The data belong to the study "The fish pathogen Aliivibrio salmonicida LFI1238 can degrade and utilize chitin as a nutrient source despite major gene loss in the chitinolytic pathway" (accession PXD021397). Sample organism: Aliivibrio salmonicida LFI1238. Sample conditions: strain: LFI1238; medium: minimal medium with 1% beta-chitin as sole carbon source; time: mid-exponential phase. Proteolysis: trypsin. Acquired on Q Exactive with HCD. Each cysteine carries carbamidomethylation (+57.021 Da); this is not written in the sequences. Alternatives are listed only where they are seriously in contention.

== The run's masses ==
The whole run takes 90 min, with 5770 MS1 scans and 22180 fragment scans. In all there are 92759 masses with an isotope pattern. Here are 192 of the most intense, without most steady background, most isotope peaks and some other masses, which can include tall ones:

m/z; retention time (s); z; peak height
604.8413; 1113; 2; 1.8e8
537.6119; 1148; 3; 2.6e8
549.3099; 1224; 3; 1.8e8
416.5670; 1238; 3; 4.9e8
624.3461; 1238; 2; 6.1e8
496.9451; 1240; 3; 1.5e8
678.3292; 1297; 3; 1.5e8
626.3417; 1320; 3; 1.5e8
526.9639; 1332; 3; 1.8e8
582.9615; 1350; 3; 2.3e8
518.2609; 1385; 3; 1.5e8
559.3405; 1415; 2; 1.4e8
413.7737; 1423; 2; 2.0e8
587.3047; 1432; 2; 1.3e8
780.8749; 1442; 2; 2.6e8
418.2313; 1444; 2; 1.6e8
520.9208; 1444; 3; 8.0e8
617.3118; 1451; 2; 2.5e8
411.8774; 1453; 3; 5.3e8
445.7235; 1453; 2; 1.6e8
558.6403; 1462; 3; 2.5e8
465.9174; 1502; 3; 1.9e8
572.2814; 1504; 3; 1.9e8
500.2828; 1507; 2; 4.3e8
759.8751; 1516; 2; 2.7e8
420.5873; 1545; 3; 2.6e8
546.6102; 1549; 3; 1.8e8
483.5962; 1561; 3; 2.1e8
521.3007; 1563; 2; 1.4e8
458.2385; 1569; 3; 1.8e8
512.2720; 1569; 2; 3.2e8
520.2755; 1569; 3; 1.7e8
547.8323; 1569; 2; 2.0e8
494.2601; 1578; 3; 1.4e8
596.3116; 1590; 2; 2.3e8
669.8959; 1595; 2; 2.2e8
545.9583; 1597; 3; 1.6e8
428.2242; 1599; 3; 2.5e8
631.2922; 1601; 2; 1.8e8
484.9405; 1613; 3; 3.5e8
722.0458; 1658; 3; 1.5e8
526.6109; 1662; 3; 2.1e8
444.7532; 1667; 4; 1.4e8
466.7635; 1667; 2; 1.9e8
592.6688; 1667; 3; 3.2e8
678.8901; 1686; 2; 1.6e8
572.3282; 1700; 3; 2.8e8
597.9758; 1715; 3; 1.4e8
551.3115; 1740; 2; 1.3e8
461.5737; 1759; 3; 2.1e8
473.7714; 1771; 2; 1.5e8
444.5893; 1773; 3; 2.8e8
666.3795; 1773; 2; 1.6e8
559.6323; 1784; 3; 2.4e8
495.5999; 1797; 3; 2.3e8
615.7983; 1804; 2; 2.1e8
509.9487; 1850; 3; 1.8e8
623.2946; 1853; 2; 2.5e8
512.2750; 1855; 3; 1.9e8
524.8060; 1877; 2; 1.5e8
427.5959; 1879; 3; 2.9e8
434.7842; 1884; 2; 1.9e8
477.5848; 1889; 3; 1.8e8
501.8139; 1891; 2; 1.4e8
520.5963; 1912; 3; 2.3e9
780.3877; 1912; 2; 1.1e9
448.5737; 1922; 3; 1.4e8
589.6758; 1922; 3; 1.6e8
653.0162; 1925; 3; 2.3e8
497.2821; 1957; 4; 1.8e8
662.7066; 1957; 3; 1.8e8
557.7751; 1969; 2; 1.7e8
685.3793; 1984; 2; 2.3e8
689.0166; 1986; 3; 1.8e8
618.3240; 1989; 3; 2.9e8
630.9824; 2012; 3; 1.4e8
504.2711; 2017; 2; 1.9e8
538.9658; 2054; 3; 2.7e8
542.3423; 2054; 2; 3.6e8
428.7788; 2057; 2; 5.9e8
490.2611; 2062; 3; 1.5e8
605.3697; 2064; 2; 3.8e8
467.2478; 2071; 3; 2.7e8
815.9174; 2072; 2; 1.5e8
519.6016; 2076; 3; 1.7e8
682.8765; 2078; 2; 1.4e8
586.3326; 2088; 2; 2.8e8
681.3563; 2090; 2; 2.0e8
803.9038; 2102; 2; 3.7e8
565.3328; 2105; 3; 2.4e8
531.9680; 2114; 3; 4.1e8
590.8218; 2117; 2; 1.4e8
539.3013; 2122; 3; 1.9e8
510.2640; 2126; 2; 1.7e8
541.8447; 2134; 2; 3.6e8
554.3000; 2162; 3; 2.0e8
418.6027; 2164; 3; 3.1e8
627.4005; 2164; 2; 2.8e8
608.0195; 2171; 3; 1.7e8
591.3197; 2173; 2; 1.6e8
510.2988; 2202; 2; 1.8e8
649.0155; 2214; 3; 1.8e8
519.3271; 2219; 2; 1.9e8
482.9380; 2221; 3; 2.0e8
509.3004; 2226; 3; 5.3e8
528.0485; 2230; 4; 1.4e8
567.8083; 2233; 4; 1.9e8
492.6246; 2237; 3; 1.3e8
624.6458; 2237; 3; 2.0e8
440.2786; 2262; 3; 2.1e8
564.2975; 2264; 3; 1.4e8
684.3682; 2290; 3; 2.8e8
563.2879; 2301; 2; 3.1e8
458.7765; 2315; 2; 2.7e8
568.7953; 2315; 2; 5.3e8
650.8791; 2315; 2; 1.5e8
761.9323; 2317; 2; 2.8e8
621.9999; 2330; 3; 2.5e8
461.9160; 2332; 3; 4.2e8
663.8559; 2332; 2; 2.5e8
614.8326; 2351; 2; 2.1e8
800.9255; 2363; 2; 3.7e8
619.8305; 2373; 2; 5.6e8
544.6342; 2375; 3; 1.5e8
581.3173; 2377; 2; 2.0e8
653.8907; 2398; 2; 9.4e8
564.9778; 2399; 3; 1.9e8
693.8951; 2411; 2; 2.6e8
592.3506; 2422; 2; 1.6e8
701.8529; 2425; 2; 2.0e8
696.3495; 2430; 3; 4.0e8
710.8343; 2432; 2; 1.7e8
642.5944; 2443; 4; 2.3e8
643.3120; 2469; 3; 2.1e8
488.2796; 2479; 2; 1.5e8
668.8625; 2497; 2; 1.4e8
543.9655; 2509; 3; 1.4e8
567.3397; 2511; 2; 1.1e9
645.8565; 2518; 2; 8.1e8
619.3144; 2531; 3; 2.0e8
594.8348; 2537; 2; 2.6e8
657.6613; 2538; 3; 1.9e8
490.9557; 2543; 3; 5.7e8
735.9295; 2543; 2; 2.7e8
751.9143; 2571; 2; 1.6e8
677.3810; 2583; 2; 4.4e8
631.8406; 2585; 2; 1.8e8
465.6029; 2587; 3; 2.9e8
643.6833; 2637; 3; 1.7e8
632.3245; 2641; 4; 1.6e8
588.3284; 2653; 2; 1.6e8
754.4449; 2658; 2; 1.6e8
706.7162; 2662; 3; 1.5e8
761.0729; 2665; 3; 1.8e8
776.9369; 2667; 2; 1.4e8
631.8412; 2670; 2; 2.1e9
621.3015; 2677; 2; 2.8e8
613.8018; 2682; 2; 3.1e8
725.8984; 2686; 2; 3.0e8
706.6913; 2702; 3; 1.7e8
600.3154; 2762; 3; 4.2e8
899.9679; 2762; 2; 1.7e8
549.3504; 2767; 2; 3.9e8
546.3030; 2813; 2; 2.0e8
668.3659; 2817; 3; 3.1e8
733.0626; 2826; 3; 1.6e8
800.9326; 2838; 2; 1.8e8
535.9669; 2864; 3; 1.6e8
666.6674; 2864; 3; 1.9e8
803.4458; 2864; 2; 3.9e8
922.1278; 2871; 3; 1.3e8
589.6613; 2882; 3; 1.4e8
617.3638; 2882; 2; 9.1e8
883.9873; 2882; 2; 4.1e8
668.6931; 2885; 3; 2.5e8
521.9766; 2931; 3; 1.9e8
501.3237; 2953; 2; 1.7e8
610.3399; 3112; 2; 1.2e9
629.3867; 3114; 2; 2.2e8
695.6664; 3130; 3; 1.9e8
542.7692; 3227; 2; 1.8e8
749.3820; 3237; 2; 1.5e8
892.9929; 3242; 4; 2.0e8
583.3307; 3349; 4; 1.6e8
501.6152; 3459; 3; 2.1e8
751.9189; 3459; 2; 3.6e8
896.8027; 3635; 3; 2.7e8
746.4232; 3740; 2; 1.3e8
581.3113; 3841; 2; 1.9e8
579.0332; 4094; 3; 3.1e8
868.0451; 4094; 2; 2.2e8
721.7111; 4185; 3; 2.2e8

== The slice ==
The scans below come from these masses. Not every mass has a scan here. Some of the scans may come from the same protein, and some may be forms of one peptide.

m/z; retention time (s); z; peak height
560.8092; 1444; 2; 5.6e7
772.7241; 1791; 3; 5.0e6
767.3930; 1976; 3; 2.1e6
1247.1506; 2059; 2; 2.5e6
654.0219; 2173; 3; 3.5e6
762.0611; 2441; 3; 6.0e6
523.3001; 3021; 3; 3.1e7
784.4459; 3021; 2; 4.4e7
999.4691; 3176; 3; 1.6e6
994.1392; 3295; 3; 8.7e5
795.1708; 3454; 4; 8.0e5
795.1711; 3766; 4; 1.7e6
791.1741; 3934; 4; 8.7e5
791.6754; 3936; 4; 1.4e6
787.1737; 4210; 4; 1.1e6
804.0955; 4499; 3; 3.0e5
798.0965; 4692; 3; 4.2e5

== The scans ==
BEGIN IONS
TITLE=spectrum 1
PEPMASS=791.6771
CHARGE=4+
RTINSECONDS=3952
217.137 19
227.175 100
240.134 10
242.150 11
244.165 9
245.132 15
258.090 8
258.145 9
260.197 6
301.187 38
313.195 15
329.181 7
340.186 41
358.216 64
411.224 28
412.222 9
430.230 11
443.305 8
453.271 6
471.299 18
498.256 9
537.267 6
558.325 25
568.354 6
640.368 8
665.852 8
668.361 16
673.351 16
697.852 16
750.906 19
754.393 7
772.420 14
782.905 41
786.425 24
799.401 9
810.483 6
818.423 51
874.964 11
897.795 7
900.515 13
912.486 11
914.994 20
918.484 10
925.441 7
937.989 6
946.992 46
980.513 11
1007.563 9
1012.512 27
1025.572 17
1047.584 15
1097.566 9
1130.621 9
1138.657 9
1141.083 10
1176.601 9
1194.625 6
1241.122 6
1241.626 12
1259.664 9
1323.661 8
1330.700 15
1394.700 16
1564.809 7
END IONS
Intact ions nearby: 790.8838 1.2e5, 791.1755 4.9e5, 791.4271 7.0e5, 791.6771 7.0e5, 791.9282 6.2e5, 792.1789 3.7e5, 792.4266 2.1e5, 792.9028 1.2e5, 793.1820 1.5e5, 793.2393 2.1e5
Match: IIMLPLEASGLMGSIAGIAEM[Oxidation]FKVDKEGPK picked at isotope +2
Est. probability: 99%
Source protein: Protein QmcA (VSAL_II0280, B6EQQ6)
Ion assignments:
- 244.165: y2
- 301.187: y3
- 430.230: y4
- 558.325: y5
- 673.351: y6
- 772.420: y7
- 258.145: y7³⁺
- 900.515: y8
- 1047.584: y9
- 1194.625: y10
- 1323.661: y11
- 1394.700: y12
- 697.852: y12²⁺
- 754.393: y13²⁺
- 1564.809: y14
- 782.905: y14²⁺
- 818.423: y15²⁺
- 874.964: y16²⁺
- 918.484: y17²⁺
- 946.992: y18²⁺
- 1012.512: y19²⁺
- 1097.566: y21²⁺
- 1141.083: y22²⁺
- 1176.601: y23²⁺
- 1241.122: y24²⁺
- 897.795: y26³⁺
- 227.175: b2
- 358.216: b3
- 471.299: b4
- 568.354: b5
- 810.483: b7
- 1025.572: b10
- 1138.657: b11
- 412.222: y4-H2O
- 1130.621: y10-CH4SO
- 1259.664: y11-CH4SO
- 1330.700: y12-CH4SO
- 665.852: y12-CH4SO²⁺
- 750.906: y14-CH4SO²⁺
- 786.425: y15-CH4SO²⁺
- 914.994: y18-CH4SO²⁺
- 937.989: y18-H2O²⁺
- 980.513: y19-CH4SO²⁺
- 1007.563: b10-H2O
- 443.305: a4
- 217.137: int(IM-CO)
- 242.150: int(IAG)
- 245.132: int(IM)
- 329.181: int(ASGL)
- 340.186: int(PLE)
- 411.224: int(PLEA)
- 453.271: int(LPLE)
- 498.256: int(PLEAS)
- 1241.626: y24²⁺ iso1

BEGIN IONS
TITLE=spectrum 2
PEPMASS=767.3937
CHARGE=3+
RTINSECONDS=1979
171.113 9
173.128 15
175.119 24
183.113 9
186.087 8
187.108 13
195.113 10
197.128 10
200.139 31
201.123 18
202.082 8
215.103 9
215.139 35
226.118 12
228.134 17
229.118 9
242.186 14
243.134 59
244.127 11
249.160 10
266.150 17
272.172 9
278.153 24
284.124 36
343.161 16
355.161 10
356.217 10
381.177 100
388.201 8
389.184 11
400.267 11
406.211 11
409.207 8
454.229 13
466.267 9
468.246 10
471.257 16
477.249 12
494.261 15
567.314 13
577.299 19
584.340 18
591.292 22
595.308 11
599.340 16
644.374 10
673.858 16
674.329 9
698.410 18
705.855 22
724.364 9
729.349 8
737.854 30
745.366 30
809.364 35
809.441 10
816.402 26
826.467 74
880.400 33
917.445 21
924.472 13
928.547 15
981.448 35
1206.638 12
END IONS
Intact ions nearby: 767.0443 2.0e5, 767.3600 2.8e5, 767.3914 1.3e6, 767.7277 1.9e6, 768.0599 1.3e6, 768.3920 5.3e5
Match: IEIKDVQPPADLTAAM[Oxidation]NAQMK
Est. probability: 99%
Source protein: Protein QmcA (VSAL_II0280, B6EQQ6)
Ion assignments:
- 278.153: y2
- 406.211: y3
- 477.249: y4
- 591.292: y5
- 809.364: y7
- 880.400: y8
- 981.448: y9
- 737.854: y14²⁺
- 243.134: b2
- 356.217: b3
- 599.340: b5
- 698.410: b6
- 826.467: b7
- 1206.638: b11
- 388.201: y3-H2O
- 389.184: y3-NH3
- 674.329: y6-CH4SO
- 745.366: y7-CH4SO
- 816.402: y8-CH4SO
- 917.445: y9-CH4SO
- 705.855: y14-CH4SO²⁺
- 809.441: b7-NH3
- 595.308: b11-NH3²⁺
- 215.139: a2
- 226.118: int(TAA-H2O)
- 244.127: int(TAA)
- 266.150: int(PPA)
- 284.124: int(PAD)
- 343.161: int(DVQ)
- 381.177: int(PPAD)
- 471.257: int(KDVQ)
- 494.261: int(PPADL)

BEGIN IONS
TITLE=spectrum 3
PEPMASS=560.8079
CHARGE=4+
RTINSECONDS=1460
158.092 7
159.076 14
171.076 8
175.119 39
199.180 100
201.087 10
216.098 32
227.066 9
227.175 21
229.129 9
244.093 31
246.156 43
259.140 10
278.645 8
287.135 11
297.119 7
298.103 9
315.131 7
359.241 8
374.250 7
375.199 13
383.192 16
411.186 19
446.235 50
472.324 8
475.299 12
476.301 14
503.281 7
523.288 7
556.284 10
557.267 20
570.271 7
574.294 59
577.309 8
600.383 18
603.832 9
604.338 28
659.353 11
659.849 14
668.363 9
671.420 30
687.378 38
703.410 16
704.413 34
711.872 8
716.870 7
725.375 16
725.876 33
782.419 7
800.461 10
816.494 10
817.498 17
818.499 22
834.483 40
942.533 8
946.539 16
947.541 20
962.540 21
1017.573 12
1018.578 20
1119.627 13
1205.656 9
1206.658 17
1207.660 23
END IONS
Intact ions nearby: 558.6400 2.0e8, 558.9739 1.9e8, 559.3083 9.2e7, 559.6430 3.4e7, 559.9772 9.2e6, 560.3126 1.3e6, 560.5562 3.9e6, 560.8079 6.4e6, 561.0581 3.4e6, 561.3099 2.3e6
Match: QGEILKAEGDKQAAILQAEAR picked at isotope +1
Est. probability: 90%
Source protein: Protein QmcA (VSAL_II0280, B6EQQ6)
Ion assignments:
- 175.119: y1
- 246.156: y2
- 375.199: y3
- 446.235: y4
- 574.294: y5
- 687.378: y6
- 800.461: y7
- 942.533: y9
- 315.131: b3
- 229.129: y2-NH3
- 556.284: y5-H2O
- 557.267: y5-NH3
- 278.645: y5-H2O²⁺
- 297.119: b3-H2O
- 298.103: b3-NH3
- 411.186: b4-NH3
- 523.288: b5-H2O
- 158.092: a2
- 287.135: a3

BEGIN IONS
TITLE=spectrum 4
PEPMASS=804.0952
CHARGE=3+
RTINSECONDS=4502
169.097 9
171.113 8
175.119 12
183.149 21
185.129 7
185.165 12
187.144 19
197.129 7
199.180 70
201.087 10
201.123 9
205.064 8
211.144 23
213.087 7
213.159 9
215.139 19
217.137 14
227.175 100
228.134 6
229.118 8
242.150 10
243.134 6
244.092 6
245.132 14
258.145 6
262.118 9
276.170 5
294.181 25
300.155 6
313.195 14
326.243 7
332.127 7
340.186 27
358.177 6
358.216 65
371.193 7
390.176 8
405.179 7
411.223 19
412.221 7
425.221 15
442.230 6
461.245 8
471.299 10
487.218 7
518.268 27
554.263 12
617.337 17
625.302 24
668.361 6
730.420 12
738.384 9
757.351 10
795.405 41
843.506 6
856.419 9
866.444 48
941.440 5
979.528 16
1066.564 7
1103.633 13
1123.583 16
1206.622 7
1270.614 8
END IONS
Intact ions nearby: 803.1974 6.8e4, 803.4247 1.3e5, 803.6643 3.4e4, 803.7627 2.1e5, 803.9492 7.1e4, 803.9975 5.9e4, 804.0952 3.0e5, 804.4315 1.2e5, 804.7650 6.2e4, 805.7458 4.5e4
Match: IIMLPLEASGLM[Oxidation]GSIAGIAEMFK picked at isotope +2
Est. probability: 99%
Source protein: Protein QmcA (VSAL_II0280, B6EQQ6)
Ion assignments:
- 294.181: y2
- 425.221: y3
- 554.263: y4
- 625.302: y5
- 738.384: y6
- 795.405: y7
- 866.444: y8
- 979.528: y9
- 1066.564: y10
- 1123.583: y11
- 1270.614: y12
- 227.175: b2
- 358.216: b3
- 471.299: b4
- 276.170: y2-H2O
- 1206.622: y12-CH4SO
- 199.180: a2
- 171.113: int(GL)
- 183.149: int(LP-CO)
- 185.129: int(IA)
- 201.087: int(EA)
- 201.123: int(SI)
- 205.064: int(M[Oxidation]G)
- 211.144: int(LP)
- 215.139: int(LE-CO)
- 217.137: int(IM-CO)
- 242.150: int(IAG)
- 243.134: int(LE)
- 245.132: int(IM)
- 258.145: int(SGL)
- 332.127: int(AEM)
- 340.186: int(PLE)
- 371.193: int(GIAE)
- 405.179: int(SGLM[Oxidation])
- 411.223: int(PLEA)

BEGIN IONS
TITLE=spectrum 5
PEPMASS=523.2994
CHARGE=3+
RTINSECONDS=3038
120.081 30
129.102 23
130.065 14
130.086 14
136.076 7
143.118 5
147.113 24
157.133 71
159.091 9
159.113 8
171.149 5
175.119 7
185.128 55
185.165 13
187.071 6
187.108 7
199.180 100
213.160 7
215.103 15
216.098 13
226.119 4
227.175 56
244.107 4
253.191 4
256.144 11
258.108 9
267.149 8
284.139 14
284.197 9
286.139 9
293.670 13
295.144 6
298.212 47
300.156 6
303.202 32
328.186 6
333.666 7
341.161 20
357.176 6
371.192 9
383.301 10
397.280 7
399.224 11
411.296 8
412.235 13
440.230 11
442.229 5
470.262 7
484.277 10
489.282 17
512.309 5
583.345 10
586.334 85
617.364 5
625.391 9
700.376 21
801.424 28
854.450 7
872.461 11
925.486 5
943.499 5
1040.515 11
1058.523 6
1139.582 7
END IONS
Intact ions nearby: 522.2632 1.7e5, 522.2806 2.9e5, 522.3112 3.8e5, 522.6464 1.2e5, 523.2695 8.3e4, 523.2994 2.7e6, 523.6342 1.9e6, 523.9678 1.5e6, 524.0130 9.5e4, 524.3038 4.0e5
Match: LLAIVDAATNPWGVK
Est. probability: 99%
Source protein: Protein QmcA (VSAL_II0280, B6EQQ6)
Ion assignments:
- 147.113: y1
- 303.202: y3
- 489.282: y4
- 586.334: y5
- 293.670: y5²⁺
- 700.376: y6
- 801.424: y7
- 872.461: y8
- 943.499: y9
- 1058.523: y10
- 227.175: b2
- 298.212: b3
- 411.296: b4
- 625.391: b6
- 129.102: y1-H2O
- 130.086: y1-NH3
- 854.450: y8-H2O
- 925.486: y9-H2O
- 1040.515: y10-H2O
- 1139.582: y11-H2O
- 199.180: a2
- 383.301: a4
- 157.133: int(LA-CO)
- 185.128: int(LA)
- 185.165: int(IV-CO)
- 187.071: int(DA)
- 187.108: int(VD-CO)
- 213.160: int(IV)
- 215.103: int(VD)
- 216.098: int(TN)
- 244.107: int(WG)
- 256.144: int(PW-CO)
- 258.108: int(DAA)
- 284.139: int(PW)
- 284.197: int(AIV)
- 286.139: int(VDA)
- 328.186: int(IVD)
- 341.161: int(PWG)
- 357.176: int(VDAA)
- 397.280: int(LAIV)
- 399.224: int(AIVD)
- 440.230: int(PWGV)
- 159.091: imm. W

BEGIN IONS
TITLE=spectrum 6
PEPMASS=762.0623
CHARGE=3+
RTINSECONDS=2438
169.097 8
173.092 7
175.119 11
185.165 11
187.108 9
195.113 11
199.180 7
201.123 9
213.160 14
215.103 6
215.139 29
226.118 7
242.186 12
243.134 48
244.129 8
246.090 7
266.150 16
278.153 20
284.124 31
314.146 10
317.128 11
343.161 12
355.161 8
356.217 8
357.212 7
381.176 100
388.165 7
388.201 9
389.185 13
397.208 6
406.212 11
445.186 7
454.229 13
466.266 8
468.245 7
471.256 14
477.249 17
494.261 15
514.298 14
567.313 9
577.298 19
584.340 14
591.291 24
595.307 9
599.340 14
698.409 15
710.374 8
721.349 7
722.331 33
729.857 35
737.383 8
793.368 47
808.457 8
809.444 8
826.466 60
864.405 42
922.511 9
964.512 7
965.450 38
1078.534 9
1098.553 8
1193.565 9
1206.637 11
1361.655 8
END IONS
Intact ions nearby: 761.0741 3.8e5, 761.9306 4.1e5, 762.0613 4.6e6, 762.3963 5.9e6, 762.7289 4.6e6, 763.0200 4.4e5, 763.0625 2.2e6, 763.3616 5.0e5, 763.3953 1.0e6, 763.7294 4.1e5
Relative to scan 2, this peptide measures about 15.99 Da lighter. The peaks in common include that scan's b5, b6, b7, b11, y2, y3, y4 and y5. Moved by the same mass, divided by the ion's charge: scan 2's y7 to 793.368, y8 to 864.405, y9 to 965.450, y14²⁺ to 729.857.
Match: IEIKDVQPPADLTAAMNAQMK
Est. probability: 99%
Source protein: Protein QmcA (VSAL_II0280, B6EQQ6)
Ion assignments:
- 278.153: y2
- 406.212: y3
- 477.249: y4
- 591.291: y5
- 722.331: y6
- 793.368: y7
- 864.405: y8
- 965.450: y9
- 1078.534: y10
- 1193.565: y11
- 1361.655: y13
- 729.857: y14²⁺
- 243.134: b2
- 356.217: b3
- 599.340: b5
- 698.409: b6
- 826.466: b7
- 1206.637: b11
- 388.201: y3-H2O
- 389.185: y3-NH3
- 721.349: y14-NH3²⁺
- 808.457: b7-H2O
- 809.444: b7-NH3
- 595.307: b11-NH3²⁺
- 215.139: a2
- 169.097: int(PA)
- 173.092: int(TA)
- 187.108: int(DV-CO)
- 195.113: int(PP)
- 215.103: int(DV)
- 226.118: int(QP)
- 242.186: int(IK)
- 244.129: int(KD)
- 246.090: int(MN)
- 266.150: int(PPA)
- 284.124: int(PAD)
- 314.146: int(NAQ)
- 317.128: int(AMN)
- 343.161: int(DVQ)
- 357.212: int(IKD)
- 381.176: int(PPAD)
- 388.165: int(AAMN)
- 397.208: int(PADL)
- 445.186: int(MNAQ)
- 471.256: int(KDVQ)
- 494.261: int(PPADL)

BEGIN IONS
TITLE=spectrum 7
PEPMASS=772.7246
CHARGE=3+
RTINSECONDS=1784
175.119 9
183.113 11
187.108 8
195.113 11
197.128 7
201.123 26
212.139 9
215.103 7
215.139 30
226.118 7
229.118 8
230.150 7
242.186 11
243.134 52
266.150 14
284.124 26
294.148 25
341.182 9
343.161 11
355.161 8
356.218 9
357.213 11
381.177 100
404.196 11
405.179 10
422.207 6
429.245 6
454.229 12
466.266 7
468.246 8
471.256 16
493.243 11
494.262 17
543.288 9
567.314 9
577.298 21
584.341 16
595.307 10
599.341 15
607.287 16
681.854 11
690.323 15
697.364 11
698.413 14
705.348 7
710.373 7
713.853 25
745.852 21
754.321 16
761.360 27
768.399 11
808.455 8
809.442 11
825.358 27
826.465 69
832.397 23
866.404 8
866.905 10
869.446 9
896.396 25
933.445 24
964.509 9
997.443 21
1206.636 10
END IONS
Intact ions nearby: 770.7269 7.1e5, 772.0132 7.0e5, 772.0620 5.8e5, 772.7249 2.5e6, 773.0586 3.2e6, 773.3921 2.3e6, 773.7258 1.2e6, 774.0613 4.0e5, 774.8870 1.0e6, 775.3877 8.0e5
Compared with scan 2, this peptide measures about 15.99 Da heavier. Recurring here: scan 2's b2, b3, b5, b6, b7 and b11. Moved by the same mass: scan 2's y2 to 294.148, y3 to 422.207, y4 to 493.243, y5 to 607.287, y7 to 825.358.
Match: IEIKDVQPPADLTAAM[Oxidation]NAQM[Oxidation]K
Est. probability: 99%
Source protein: Protein QmcA (VSAL_II0280, B6EQQ6)
Ion assignments:
- 294.148: y2
- 422.207: y3
- 493.243: y4
- 607.287: y5
- 754.321: y6
- 825.358: y7
- 896.396: y8
- 997.443: y9
- 745.852: y14²⁺
- 243.134: b2
- 356.218: b3
- 599.341: b5
- 698.413: b6
- 826.465: b7
- 1206.636: b11
- 230.150: y2-CH4SO
- 404.196: y3-H2O
- 405.179: y3-NH3
- 429.245: y4-CH4SO
- 543.288: y5-CH4SO
- 690.323: y6-CH4SO
- 761.360: y7-CH4SO
- 832.397: y8-CH4SO
- 933.445: y9-CH4SO
- 713.853: y14-CH4SO²⁺
- 808.455: b7-H2O
- 809.442: b7-NH3
- 595.307: b11-NH3²⁺
- 215.139: a2
- 266.150: int(PPA)
- 284.124: int(PAD)
- 343.161: int(DVQ)
- 357.213: int(IKD)
- 381.177: int(PPAD)
- 471.256: int(KDVQ)
- 494.262: int(PPADL)

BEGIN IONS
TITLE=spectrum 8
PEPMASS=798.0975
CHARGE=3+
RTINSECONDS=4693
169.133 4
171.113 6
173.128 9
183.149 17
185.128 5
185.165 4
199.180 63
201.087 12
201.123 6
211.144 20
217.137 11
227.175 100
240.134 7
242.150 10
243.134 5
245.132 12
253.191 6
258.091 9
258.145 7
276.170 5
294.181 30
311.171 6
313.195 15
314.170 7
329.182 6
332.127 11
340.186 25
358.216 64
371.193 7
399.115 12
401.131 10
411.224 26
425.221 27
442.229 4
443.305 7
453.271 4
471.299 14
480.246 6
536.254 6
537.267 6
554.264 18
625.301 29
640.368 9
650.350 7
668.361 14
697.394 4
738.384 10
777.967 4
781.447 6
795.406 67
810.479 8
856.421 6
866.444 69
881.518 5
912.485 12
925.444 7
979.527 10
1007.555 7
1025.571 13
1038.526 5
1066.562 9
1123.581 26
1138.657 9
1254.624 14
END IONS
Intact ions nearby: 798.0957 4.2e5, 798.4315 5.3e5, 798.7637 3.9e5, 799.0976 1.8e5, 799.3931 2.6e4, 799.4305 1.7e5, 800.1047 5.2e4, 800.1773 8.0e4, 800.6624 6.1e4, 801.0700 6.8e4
Match: IIMLPLEASGLMGSIAGIAEMFK
Est. probability: 99%
Source protein: Protein QmcA (VSAL_II0280, B6EQQ6)
Ion assignments:
- 294.181: y2
- 425.221: y3
- 554.264: y4
- 625.301: y5
- 738.384: y6
- 795.406: y7
- 866.444: y8
- 979.527: y9
- 1066.562: y10
- 1123.581: y11
- 1254.624: y12
- 856.421: y17²⁺
- 227.175: b2
- 358.216: b3
- 471.299: b4
- 810.479: b7
- 881.518: b8
- 1025.571: b10
- 1138.657: b11
- 276.170: y2-H2O
- 536.254: y4-H2O
- 1007.555: b10-H2O
- 199.180: a2
- 443.305: a4
- 171.113: int(GL)
- 173.128: int(SI-CO)
- 183.149: int(LP-CO)
- 185.128: int(IA)
- 201.087: int(EA)
- 201.123: int(SI)
- 211.144: int(LP)
- 217.137: int(IM-CO)
- 240.134: int(SGL-H2O)
- 242.150: int(IAG)
- 243.134: int(LE)
- 245.132: int(IM)
- 258.145: int(SGL)
- 314.170: int(LEA)
- 329.182: int(ASGL)
- 332.127: int(AEM)
- 340.186: int(PLE)
- 371.193: int(GIAE)
- 411.224: int(PLEA)
- 453.271: int(LPLE)

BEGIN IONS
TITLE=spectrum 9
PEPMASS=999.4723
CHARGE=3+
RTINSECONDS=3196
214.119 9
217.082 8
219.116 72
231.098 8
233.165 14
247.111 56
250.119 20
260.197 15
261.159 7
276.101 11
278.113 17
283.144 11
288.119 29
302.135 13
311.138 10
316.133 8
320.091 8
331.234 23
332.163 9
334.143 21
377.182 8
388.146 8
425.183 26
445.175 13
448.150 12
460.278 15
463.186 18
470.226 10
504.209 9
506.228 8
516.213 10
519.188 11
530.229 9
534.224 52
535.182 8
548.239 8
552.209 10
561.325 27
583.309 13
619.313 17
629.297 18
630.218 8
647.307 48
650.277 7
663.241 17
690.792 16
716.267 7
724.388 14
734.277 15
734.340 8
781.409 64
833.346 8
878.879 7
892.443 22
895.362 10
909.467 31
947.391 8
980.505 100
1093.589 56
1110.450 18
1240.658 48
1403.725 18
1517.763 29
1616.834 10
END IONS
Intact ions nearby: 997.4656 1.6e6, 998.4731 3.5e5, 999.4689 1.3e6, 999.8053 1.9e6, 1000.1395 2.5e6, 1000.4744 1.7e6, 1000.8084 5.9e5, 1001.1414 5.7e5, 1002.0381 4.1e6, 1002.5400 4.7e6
Match: M[Oxidation]VSEAISQGDM[Oxidation]QAVNYFIAQGYTEALK
Est. probability: 99%
Source protein: Protein QmcA (VSAL_II0280, B6EQQ6)
Ion assignments:
- 260.197: y2
- 331.234: y3
- 460.278: y4
- 561.325: y5
- 724.388: y6
- 781.409: y7
- 909.467: y8
- 980.505: y9
- 1093.589: y10
- 1240.658: y11
- 1403.725: y12
- 1517.763: y13
- 1616.834: y14
- 247.111: b2
- 334.143: b3
- 463.186: b4
- 534.224: b5
- 647.307: b6
- 734.340: b7
- 892.443: y8-NH3
- 316.133: b3-H2O
- 445.175: b4-H2O
- 470.226: b5-CH4SO
- 516.213: b5-H2O
- 583.309: b6-CH4SO
- 629.297: b6-H2O
- 219.116: a2
- 506.228: a5
- 619.313: a6
- 214.119: int(VN)
- 217.082: int(SE)
- 231.098: int(TE)
- 233.165: int(FI-CO)
- 250.119: int(NY-CO)
- 261.159: int(FI)
- 276.101: int(M[Oxidation]Q)
- 278.113: int(NY)
- 283.144: int(YF-CO)
- 288.119: int(SEA)
- 302.135: int(TEA)
- 311.138: int(YF)
- 320.091: int(GDM[Oxidation])
- 377.182: int(VNY)
- 388.146: int(SQGD)
- 425.183: int(NYF)
- 448.150: int(QGDM[Oxidation])

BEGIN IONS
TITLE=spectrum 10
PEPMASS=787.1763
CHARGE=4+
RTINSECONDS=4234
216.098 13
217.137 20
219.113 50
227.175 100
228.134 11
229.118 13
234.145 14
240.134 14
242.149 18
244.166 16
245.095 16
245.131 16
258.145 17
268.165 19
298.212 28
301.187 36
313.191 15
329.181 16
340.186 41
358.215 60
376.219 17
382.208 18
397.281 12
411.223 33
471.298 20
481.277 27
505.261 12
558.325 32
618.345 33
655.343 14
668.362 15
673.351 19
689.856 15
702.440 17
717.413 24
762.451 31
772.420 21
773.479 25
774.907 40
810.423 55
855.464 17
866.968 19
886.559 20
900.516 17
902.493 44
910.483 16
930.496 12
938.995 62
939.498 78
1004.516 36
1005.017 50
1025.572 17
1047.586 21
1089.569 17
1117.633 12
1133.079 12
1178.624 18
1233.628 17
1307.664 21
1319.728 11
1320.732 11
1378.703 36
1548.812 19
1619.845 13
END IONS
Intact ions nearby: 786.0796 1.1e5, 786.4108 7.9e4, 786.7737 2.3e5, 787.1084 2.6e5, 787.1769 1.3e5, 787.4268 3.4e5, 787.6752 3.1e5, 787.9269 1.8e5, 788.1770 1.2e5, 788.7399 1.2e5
Against scan 8, the neutral mass is about 753.41 Da heavier. The peaks in common include that scan's b2, b3, b4 and b10. Moved by the same mass: scan 8's y2 to 1047.586 (y9 here), y3 to 1178.624 (y10 here), y4 to 1307.664 (y11 here), y5 to 1378.703 (y12 here), y7 to 1548.812 (y14 here).
Match: IIMLPLEASGLMGSIAGIAEMFKVDKEGPK
Est. probability: 99%
Source protein: Protein QmcA (VSAL_II0280, B6EQQ6)
Ion assignments:
- 244.166: y2
- 301.187: y3
- 558.325: y5
- 673.351: y6
- 772.420: y7
- 258.145: y7³⁺
- 900.516: y8
- 1047.586: y9
- 1178.624: y10
- 1307.664: y11
- 1378.703: y12
- 689.856: y12²⁺
- 1548.812: y14
- 774.907: y14²⁺
- 1619.845: y15
- 810.423: y15²⁺
- 866.968: y16²⁺
- 910.483: y17²⁺
- 938.995: y18²⁺
- 1004.516: y19²⁺
- 1089.569: y21²⁺
- 1133.079: y22²⁺
- 227.175: b2
- 358.215: b3
- 471.298: b4
- 1025.572: b10
- 655.343: y6-H2O
- 216.098: int(ASG)
- 217.137: int(IM-CO)
- 242.149: int(IAG)
- 245.131: int(IM)
- 329.181: int(ASGL)
- 340.186: int(PLE)
- 411.223: int(PLEA)
- 939.498: y18²⁺ iso1
- 1005.017: y19²⁺ iso1
Likely interfering peptide: FALPAVNVVNTDTINAVLEAASK, charge 3, m/z 786.43; its peaks: b2 219.113, y2 234.145, y4 376.219, y5 505.261, y6 618.345, y7 717.413, y9 902.493

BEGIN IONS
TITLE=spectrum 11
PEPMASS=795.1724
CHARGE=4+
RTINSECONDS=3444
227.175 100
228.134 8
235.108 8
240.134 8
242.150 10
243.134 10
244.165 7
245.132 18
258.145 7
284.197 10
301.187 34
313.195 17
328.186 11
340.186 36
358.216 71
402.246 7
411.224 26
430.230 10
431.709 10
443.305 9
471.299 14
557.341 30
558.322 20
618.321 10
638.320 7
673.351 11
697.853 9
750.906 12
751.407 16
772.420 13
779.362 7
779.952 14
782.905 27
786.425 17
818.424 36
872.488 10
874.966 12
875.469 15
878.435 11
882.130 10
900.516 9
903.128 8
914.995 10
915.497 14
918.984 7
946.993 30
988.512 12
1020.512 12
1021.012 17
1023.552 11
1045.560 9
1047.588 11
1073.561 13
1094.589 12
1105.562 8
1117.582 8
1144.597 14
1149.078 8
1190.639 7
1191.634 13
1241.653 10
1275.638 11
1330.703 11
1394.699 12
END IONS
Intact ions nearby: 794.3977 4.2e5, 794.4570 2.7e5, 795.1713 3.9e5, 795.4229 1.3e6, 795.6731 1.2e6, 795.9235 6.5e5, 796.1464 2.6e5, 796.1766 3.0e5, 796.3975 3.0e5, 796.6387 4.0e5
Compared with scan 10, this peptide measures about 31.98 Da heavier. Recurring here: that scan's y2, y3, y5, y6, y7, y7³⁺, y8 and y9. Moved by the same mass, divided by the ion's charge: that scan's y19²⁺ to 1020.512, y21²⁺ to 1105.562, y22²⁺ to 1149.078.
Match: IIMLPLEASGLM[Oxidation]GSIAGIAEM[Oxidation]FKVDKEGPK
Est. probability: 99%
Source protein: Protein QmcA (VSAL_II0280, B6EQQ6)
Ion assignments:
- 244.165: y2
- 301.187: y3
- 430.230: y4
- 558.322: y5
- 673.351: y6
- 772.420: y7
- 258.145: y7³⁺
- 900.516: y8
- 1047.588: y9
- 1394.699: y12
- 697.853: y12²⁺
- 782.905: y14²⁺
- 818.424: y15²⁺
- 874.966: y16²⁺
- 946.993: y18²⁺
- 1020.512: y19²⁺
- 1105.562: y21²⁺
- 1149.078: y22²⁺
- 903.128: y26³⁺
- 227.175: b2
- 358.216: b3
- 471.299: b4
- 1330.703: y12-CH4SO
- 750.906: y14-CH4SO²⁺
- 786.425: y15-CH4SO²⁺
- 914.995: y18-CH4SO²⁺
- 988.512: y19-CH4SO²⁺
- 1073.561: y21-CH4SO²⁺
- 443.305: a4
- 242.150: int(IAG)
- 243.134: int(LE)
- 245.132: int(IM)
- 340.186: int(PLE)
- 411.224: int(PLEA)
- 751.407: y14-CH4SO²⁺ iso1
- 875.469: y16²⁺ iso1
- 915.497: y18-CH4SO²⁺ iso1
- 1021.012: y19²⁺ iso1

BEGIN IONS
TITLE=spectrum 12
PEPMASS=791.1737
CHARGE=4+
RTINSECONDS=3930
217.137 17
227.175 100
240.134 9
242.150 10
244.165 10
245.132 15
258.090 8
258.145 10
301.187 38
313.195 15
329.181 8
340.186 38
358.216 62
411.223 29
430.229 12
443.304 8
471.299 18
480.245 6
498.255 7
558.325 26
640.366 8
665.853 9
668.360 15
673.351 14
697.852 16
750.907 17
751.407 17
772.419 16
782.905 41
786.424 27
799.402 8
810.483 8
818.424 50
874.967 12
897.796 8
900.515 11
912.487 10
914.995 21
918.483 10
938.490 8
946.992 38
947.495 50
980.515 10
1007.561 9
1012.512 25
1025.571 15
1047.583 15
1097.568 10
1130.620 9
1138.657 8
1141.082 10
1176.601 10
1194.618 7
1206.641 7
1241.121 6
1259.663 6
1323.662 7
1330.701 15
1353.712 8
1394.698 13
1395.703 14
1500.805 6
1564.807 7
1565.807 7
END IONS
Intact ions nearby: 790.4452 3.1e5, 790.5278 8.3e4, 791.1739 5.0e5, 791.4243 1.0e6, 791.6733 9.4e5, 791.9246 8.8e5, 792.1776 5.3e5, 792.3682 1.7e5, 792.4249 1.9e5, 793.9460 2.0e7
Against scan 11, this peptide measures about 15.99 Da lighter. Shared peaks include scan 11's y8, y9, y12, y12²⁺, y14²⁺, y15²⁺, y16²⁺ and y18²⁺. Shifted by that mass, divided by the ion's charge: scan 11's y19²⁺ to 1012.512, y21²⁺ to 1097.568, y22²⁺ to 1141.082, y26³⁺ to 897.796.
Match: IIMLPLEASGLMGSIAGIAEM[Oxidation]FKVDKEGPK
Est. probability: 99%
Source protein: Protein QmcA (VSAL_II0280, B6EQQ6)
Ion assignments:
- 244.165: y2
- 301.187: y3
- 430.229: y4
- 558.325: y5
- 673.351: y6
- 772.419: y7
- 258.145: y7³⁺
- 900.515: y8
- 1047.583: y9
- 1194.618: y10
- 1323.662: y11
- 1394.698: y12
- 697.852: y12²⁺
- 1564.807: y14
- 782.905: y14²⁺
- 818.424: y15²⁺
- 874.967: y16²⁺
- 918.483: y17²⁺
- 946.992: y18²⁺
- 1012.512: y19²⁺
- 1097.568: y21²⁺
- 1141.082: y22²⁺
- 1176.601: y23²⁺
- 1241.121: y24²⁺
- 897.796: y26³⁺
- 227.175: b2
- 358.216: b3
- 471.299: b4
- 810.483: b7
- 1025.571: b10
- 1138.657: b11
- 1130.620: y10-CH4SO
- 1259.663: y11-CH4SO
- 1330.701: y12-CH4SO
- 665.853: y12-CH4SO²⁺
- 1500.805: y14-CH4SO
- 750.907: y14-CH4SO²⁺
- 786.424: y15-CH4SO²⁺
- 914.995: y18-CH4SO²⁺
- 980.515: y19-CH4SO²⁺
- 1007.561: b10-H2O
- 443.304: a4
- 217.137: int(IM-CO)
- 242.150: int(IAG)
- 245.132: int(IM)
- 329.181: int(ASGL)
- 340.186: int(PLE)
- 411.223: int(PLEA)
- 498.255: int(PLEAS)
- 751.407: y14-CH4SO²⁺ iso1
- 947.495: y18²⁺ iso1
- 1395.703: y12 iso1
- 1565.807: y14 iso1

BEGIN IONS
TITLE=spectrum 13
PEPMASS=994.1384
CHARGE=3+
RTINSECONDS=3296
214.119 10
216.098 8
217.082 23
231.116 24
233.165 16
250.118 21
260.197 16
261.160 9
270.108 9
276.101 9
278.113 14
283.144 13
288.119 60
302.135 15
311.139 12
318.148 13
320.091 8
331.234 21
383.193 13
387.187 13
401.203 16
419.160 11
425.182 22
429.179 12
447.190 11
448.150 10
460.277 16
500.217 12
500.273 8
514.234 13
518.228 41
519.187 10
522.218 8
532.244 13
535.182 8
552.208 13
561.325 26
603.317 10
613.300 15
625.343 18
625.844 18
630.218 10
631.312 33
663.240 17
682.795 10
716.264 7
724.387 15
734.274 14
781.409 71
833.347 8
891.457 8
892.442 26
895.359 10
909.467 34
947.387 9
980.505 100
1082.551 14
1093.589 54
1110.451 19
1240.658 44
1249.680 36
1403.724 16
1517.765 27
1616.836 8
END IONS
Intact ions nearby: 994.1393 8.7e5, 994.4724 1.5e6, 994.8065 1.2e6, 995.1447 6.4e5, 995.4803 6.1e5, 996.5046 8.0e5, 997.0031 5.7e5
Relative to scan 9, the neutral mass is about 16.00 Da lighter. The peaks in common include that scan's y7, y8, y9, y10, y11, y12, y13 and y14. Moved by the same mass: that scan's b2 to 231.116, b3 to 318.148, b4 to 447.190, b5 to 518.228, b6 to 631.312.
Match: MVSEAISQGDM[Oxidation]QAVNYFIAQGYTEALK
Est. probability: 99%
Source protein: Protein QmcA (VSAL_II0280, B6EQQ6)
Ion assignments:
- 260.197: y2
- 331.234: y3
- 460.277: y4
- 561.325: y5
- 724.387: y6
- 781.409: y7
- 909.467: y8
- 980.505: y9
- 1093.589: y10
- 1240.658: y11
- 1403.724: y12
- 1517.765: y13
- 1616.836: y14
- 231.116: b2
- 318.148: b3
- 447.190: b4
- 518.228: b5
- 631.312: b6
- 891.457: y8-H2O
- 892.442: y8-NH3
- 429.179: b4-H2O
- 500.217: b5-H2O
- 613.300: b6-H2O
- 603.317: a6
- 214.119: int(VN)
- 216.098: int(SQ)
- 217.082: int(SE)
- 233.165: int(FI-CO)
- 250.118: int(NY-CO)
- 261.160: int(FI)
- 270.108: int(SEA-H2O)
- 276.101: int(M[Oxidation]Q)
- 278.113: int(NY)
- 283.144: int(YF-CO)
- 288.119: int(SEA)
- 302.135: int(TEA)
- 311.139: int(YF)
- 320.091: int(GDM[Oxidation])
- 387.187: int(VSEA)
- 401.203: int(SEAI)
- 425.182: int(NYF)
- 448.150: int(QGDM[Oxidation])

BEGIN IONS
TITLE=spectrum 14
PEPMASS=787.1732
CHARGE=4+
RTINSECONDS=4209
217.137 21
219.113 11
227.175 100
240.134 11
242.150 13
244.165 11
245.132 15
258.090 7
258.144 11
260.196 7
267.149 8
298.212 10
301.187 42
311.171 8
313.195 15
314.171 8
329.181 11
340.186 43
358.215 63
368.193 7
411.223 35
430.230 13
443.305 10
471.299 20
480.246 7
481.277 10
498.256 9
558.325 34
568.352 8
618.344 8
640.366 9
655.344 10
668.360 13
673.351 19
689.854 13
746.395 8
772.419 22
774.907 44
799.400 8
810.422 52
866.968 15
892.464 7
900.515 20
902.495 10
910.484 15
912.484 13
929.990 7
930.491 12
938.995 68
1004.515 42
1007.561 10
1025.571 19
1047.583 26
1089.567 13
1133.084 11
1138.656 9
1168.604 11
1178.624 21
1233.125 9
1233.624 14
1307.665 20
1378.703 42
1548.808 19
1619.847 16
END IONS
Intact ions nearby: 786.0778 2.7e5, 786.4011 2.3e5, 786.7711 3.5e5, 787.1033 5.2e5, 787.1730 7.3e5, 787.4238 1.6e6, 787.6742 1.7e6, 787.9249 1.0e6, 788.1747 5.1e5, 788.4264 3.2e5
Same precursor as scan 10 and at about the same time. Shared peaks include scan 10's y15, y15²⁺, y16²⁺, y17²⁺, y18²⁺, y19²⁺, y21²⁺ and y22²⁺.
Match: IIMLPLEASGLMGSIAGIAEMFKVDKEGPK
Est. probability: 99%
Source protein: Protein QmcA (VSAL_II0280, B6EQQ6)
Ion assignments:
- 244.165: y2
- 301.187: y3
- 430.230: y4
- 558.325: y5
- 673.351: y6
- 772.419: y7
- 258.144: y7³⁺
- 900.515: y8
- 1047.583: y9
- 1178.624: y10
- 1307.665: y11
- 1378.703: y12
- 689.854: y12²⁺
- 746.395: y13²⁺
- 1548.808: y14
- 774.907: y14²⁺
- 1619.847: y15
- 810.422: y15²⁺
- 866.968: y16²⁺
- 910.484: y17²⁺
- 938.995: y18²⁺
- 1004.515: y19²⁺
- 1089.567: y21²⁺
- 1133.084: y22²⁺
- 1168.604: y23²⁺
- 1233.125: y24²⁺
- 892.464: y26³⁺
- 227.175: b2
- 358.215: b3
- 471.299: b4
- 568.352: b5
- 1025.571: b10
- 1138.656: b11
- 655.344: y6-H2O
- 929.990: y18-H2O²⁺
- 1007.561: b10-H2O
- 443.305: a4
- 217.137: int(IM-CO)
- 242.150: int(IAG)
- 245.132: int(IM)
- 314.171: int(LEA)
- 329.181: int(ASGL)
- 340.186: int(PLE)
- 411.223: int(PLEA)
- 498.256: int(PLEAS)
- 930.491: y18-H2O²⁺ iso1
- 1233.624: y24²⁺ iso1

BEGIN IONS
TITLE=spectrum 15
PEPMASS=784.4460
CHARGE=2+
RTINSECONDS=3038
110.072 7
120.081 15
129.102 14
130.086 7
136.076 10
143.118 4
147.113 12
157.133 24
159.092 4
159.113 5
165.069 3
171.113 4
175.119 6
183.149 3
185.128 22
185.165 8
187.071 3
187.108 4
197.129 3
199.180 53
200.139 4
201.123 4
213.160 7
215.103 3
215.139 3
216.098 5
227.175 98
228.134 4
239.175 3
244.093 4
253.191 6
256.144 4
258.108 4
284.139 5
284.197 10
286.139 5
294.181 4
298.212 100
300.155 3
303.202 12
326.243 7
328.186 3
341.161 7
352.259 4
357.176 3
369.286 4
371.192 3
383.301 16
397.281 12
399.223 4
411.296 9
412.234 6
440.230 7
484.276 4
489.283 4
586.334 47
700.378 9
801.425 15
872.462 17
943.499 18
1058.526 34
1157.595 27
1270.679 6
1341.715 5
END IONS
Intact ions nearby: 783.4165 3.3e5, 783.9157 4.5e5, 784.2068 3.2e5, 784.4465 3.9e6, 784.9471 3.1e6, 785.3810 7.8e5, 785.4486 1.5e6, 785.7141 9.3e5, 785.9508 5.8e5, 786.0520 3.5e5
The same neutral mass as scan 5, in a different charge state and at about the same time. Shared peaks include scan 5's y3, y4, y5, y6, y7, y8, y9 and y10.
Match: LLAIVDAATNPWGVK
Est. probability: 99%
Source protein: Protein QmcA (VSAL_II0280, B6EQQ6)
Ion assignments:
- 147.113: y1
- 303.202: y3
- 489.283: y4
- 586.334: y5
- 700.378: y6
- 801.425: y7
- 872.462: y8
- 943.499: y9
- 1058.526: y10
- 1157.595: y11
- 1270.679: y12
- 1341.715: y13
- 227.175: b2
- 298.212: b3
- 411.296: b4
- 129.102: y1-H2O
- 130.086: y1-NH3
- 199.180: a2
- 383.301: a4
- 157.133: int(LA-CO)
- 185.128: int(LA)
- 185.165: int(IV-CO)
- 187.071: int(DA)
- 187.108: int(VD-CO)
- 213.160: int(IV)
- 215.103: int(VD)
- 216.098: int(TN)
- 256.144: int(PW-CO)
- 258.108: int(DAA)
- 284.139: int(PW)
- 284.197: int(AIV)
- 286.139: int(VDA)
- 328.186: int(IVD)
- 341.161: int(PWG)
- 357.176: int(VDAA)
- 397.281: int(LAIV)
- 399.223: int(AIVD)
- 440.230: int(PWGV)
- 159.092: imm. W

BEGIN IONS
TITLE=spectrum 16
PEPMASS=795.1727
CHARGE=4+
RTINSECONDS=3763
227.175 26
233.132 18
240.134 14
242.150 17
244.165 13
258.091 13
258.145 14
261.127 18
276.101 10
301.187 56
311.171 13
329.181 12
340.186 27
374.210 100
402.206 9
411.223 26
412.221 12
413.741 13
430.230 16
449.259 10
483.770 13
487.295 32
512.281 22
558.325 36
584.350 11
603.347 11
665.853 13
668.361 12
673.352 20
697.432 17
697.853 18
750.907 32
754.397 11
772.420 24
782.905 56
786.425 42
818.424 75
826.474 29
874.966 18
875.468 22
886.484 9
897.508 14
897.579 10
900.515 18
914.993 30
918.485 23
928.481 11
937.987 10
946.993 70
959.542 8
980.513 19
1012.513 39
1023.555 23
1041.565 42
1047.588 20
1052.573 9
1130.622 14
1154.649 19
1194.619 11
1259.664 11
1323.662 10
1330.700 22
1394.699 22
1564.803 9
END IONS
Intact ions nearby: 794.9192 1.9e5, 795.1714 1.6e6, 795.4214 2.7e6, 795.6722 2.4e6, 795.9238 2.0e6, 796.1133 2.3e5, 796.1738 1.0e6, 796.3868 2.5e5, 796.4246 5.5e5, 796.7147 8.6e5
The same precursor as scan 11, but 5 min later. A modification may sit on another residue here, which would move the fragments between the two sites. Shared peaks include scan 11's y8, y9, y12, y12²⁺, y14²⁺, y15²⁺, y16²⁺ and y18²⁺.
Match: IIM[Oxidation]LPLEASGLMGSIAGIAEM[Oxidation]FKVDKEGPK
Est. probability: 99%
Source protein: Protein QmcA (VSAL_II0280, B6EQQ6)
Ion assignments:
- 244.165: y2
- 301.187: y3
- 430.230: y4
- 558.325: y5
- 673.352: y6
- 772.420: y7
- 258.145: y7³⁺
- 900.515: y8
- 1047.588: y9
- 1194.619: y10
- 1323.662: y11
- 1394.699: y12
- 697.853: y12²⁺
- 754.397: y13²⁺
- 1564.803: y14
- 782.905: y14²⁺
- 818.424: y15²⁺
- 874.966: y16²⁺
- 918.485: y17²⁺
- 946.993: y18²⁺
- 1012.513: y19²⁺
- 227.175: b2
- 374.210: b3
- 487.295: b4
- 584.350: b5
- 697.432: b6
- 826.474: b7
- 897.508: b8
- 1041.565: b10
- 1154.649: b11
- 412.221: y4-H2O
- 1130.622: y10-CH4SO
- 1259.664: y11-CH4SO
- 1330.700: y12-CH4SO
- 665.853: y12-CH4SO²⁺
- 750.907: y14-CH4SO²⁺
- 786.425: y15-CH4SO²⁺
- 886.484: y17-CH4SO²⁺
- 914.993: y18-CH4SO²⁺
- 937.987: y18-H2O²⁺
- 980.513: y19-CH4SO²⁺
- 1023.555: b10-H2O
- 233.132: int(IM[Oxidation]-CO)
- 242.150: int(IAG)
- 258.091: int(MGS-H2O)
- 261.127: int(IM[Oxidation])
- 276.101: int(MGS)
- 329.181: int(ASGL)
- 340.186: int(PLE)
- 411.223: int(PLEA)
- 875.468: y16²⁺ iso1

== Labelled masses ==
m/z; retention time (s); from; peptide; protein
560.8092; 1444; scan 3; QGEILKAEGDKQAAILQAEAR picked at isotope +1; Protein QmcA (B6EQQ6)
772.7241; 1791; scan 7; IEIKDVQPPADLTAAM[Oxidation]NAQM[Oxidation]K; Protein QmcA (B6EQQ6)
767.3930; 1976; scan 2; IEIKDVQPPADLTAAM[Oxidation]NAQMK; Protein QmcA (B6EQQ6)
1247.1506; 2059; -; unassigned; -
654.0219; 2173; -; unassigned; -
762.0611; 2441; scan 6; IEIKDVQPPADLTAAMNAQMK; Protein QmcA (B6EQQ6)
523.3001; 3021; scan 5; LLAIVDAATNPWGVK; Protein QmcA (B6EQQ6)
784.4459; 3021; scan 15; LLAIVDAATNPWGVK; Protein QmcA (B6EQQ6)
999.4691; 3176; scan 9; M[Oxidation]VSEAISQGDM[Oxidation]QAVNYFIAQGYTEALK; Protein QmcA (B6EQQ6)
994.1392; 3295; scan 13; MVSEAISQGDM[Oxidation]QAVNYFIAQGYTEALK; Protein QmcA (B6EQQ6)
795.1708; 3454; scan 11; IIMLPLEASGLM[Oxidation]GSIAGIAEM[Oxidation]FKVDKEGPK; Protein QmcA (B6EQQ6)
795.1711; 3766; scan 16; IIM[Oxidation]LPLEASGLMGSIAGIAEM[Oxidation]FKVDKEGPK; Protein QmcA (B6EQQ6)
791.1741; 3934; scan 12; IIMLPLEASGLMGSIAGIAEM[Oxidation]FKVDKEGPK; Protein QmcA (B6EQQ6)
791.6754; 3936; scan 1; IIMLPLEASGLMGSIAGIAEM[Oxidation]FKVDKEGPK picked at isotope +2; Protein QmcA (B6EQQ6)
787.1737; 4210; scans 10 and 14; IIMLPLEASGLMGSIAGIAEMFKVDKEGPK; Protein QmcA (B6EQQ6)
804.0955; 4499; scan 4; IIMLPLEASGLM[Oxidation]GSIAGIAEMFK picked at isotope +2; Protein QmcA (B6EQQ6)
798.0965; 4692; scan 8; IIMLPLEASGLMGSIAGIAEMFK; Protein QmcA (B6EQQ6)

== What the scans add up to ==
- Scans 1, 2, 3, 4, 5, 6, 7, 8, 9, 10, 11, 12, 13, 14, 15 and 16: 6 peptides of Protein QmcA (VSAL_II0280, B6EQQ6). These scans cover residues 143-157, 161-181, 209-229, 242-268 and 278-307 of its 307 residues.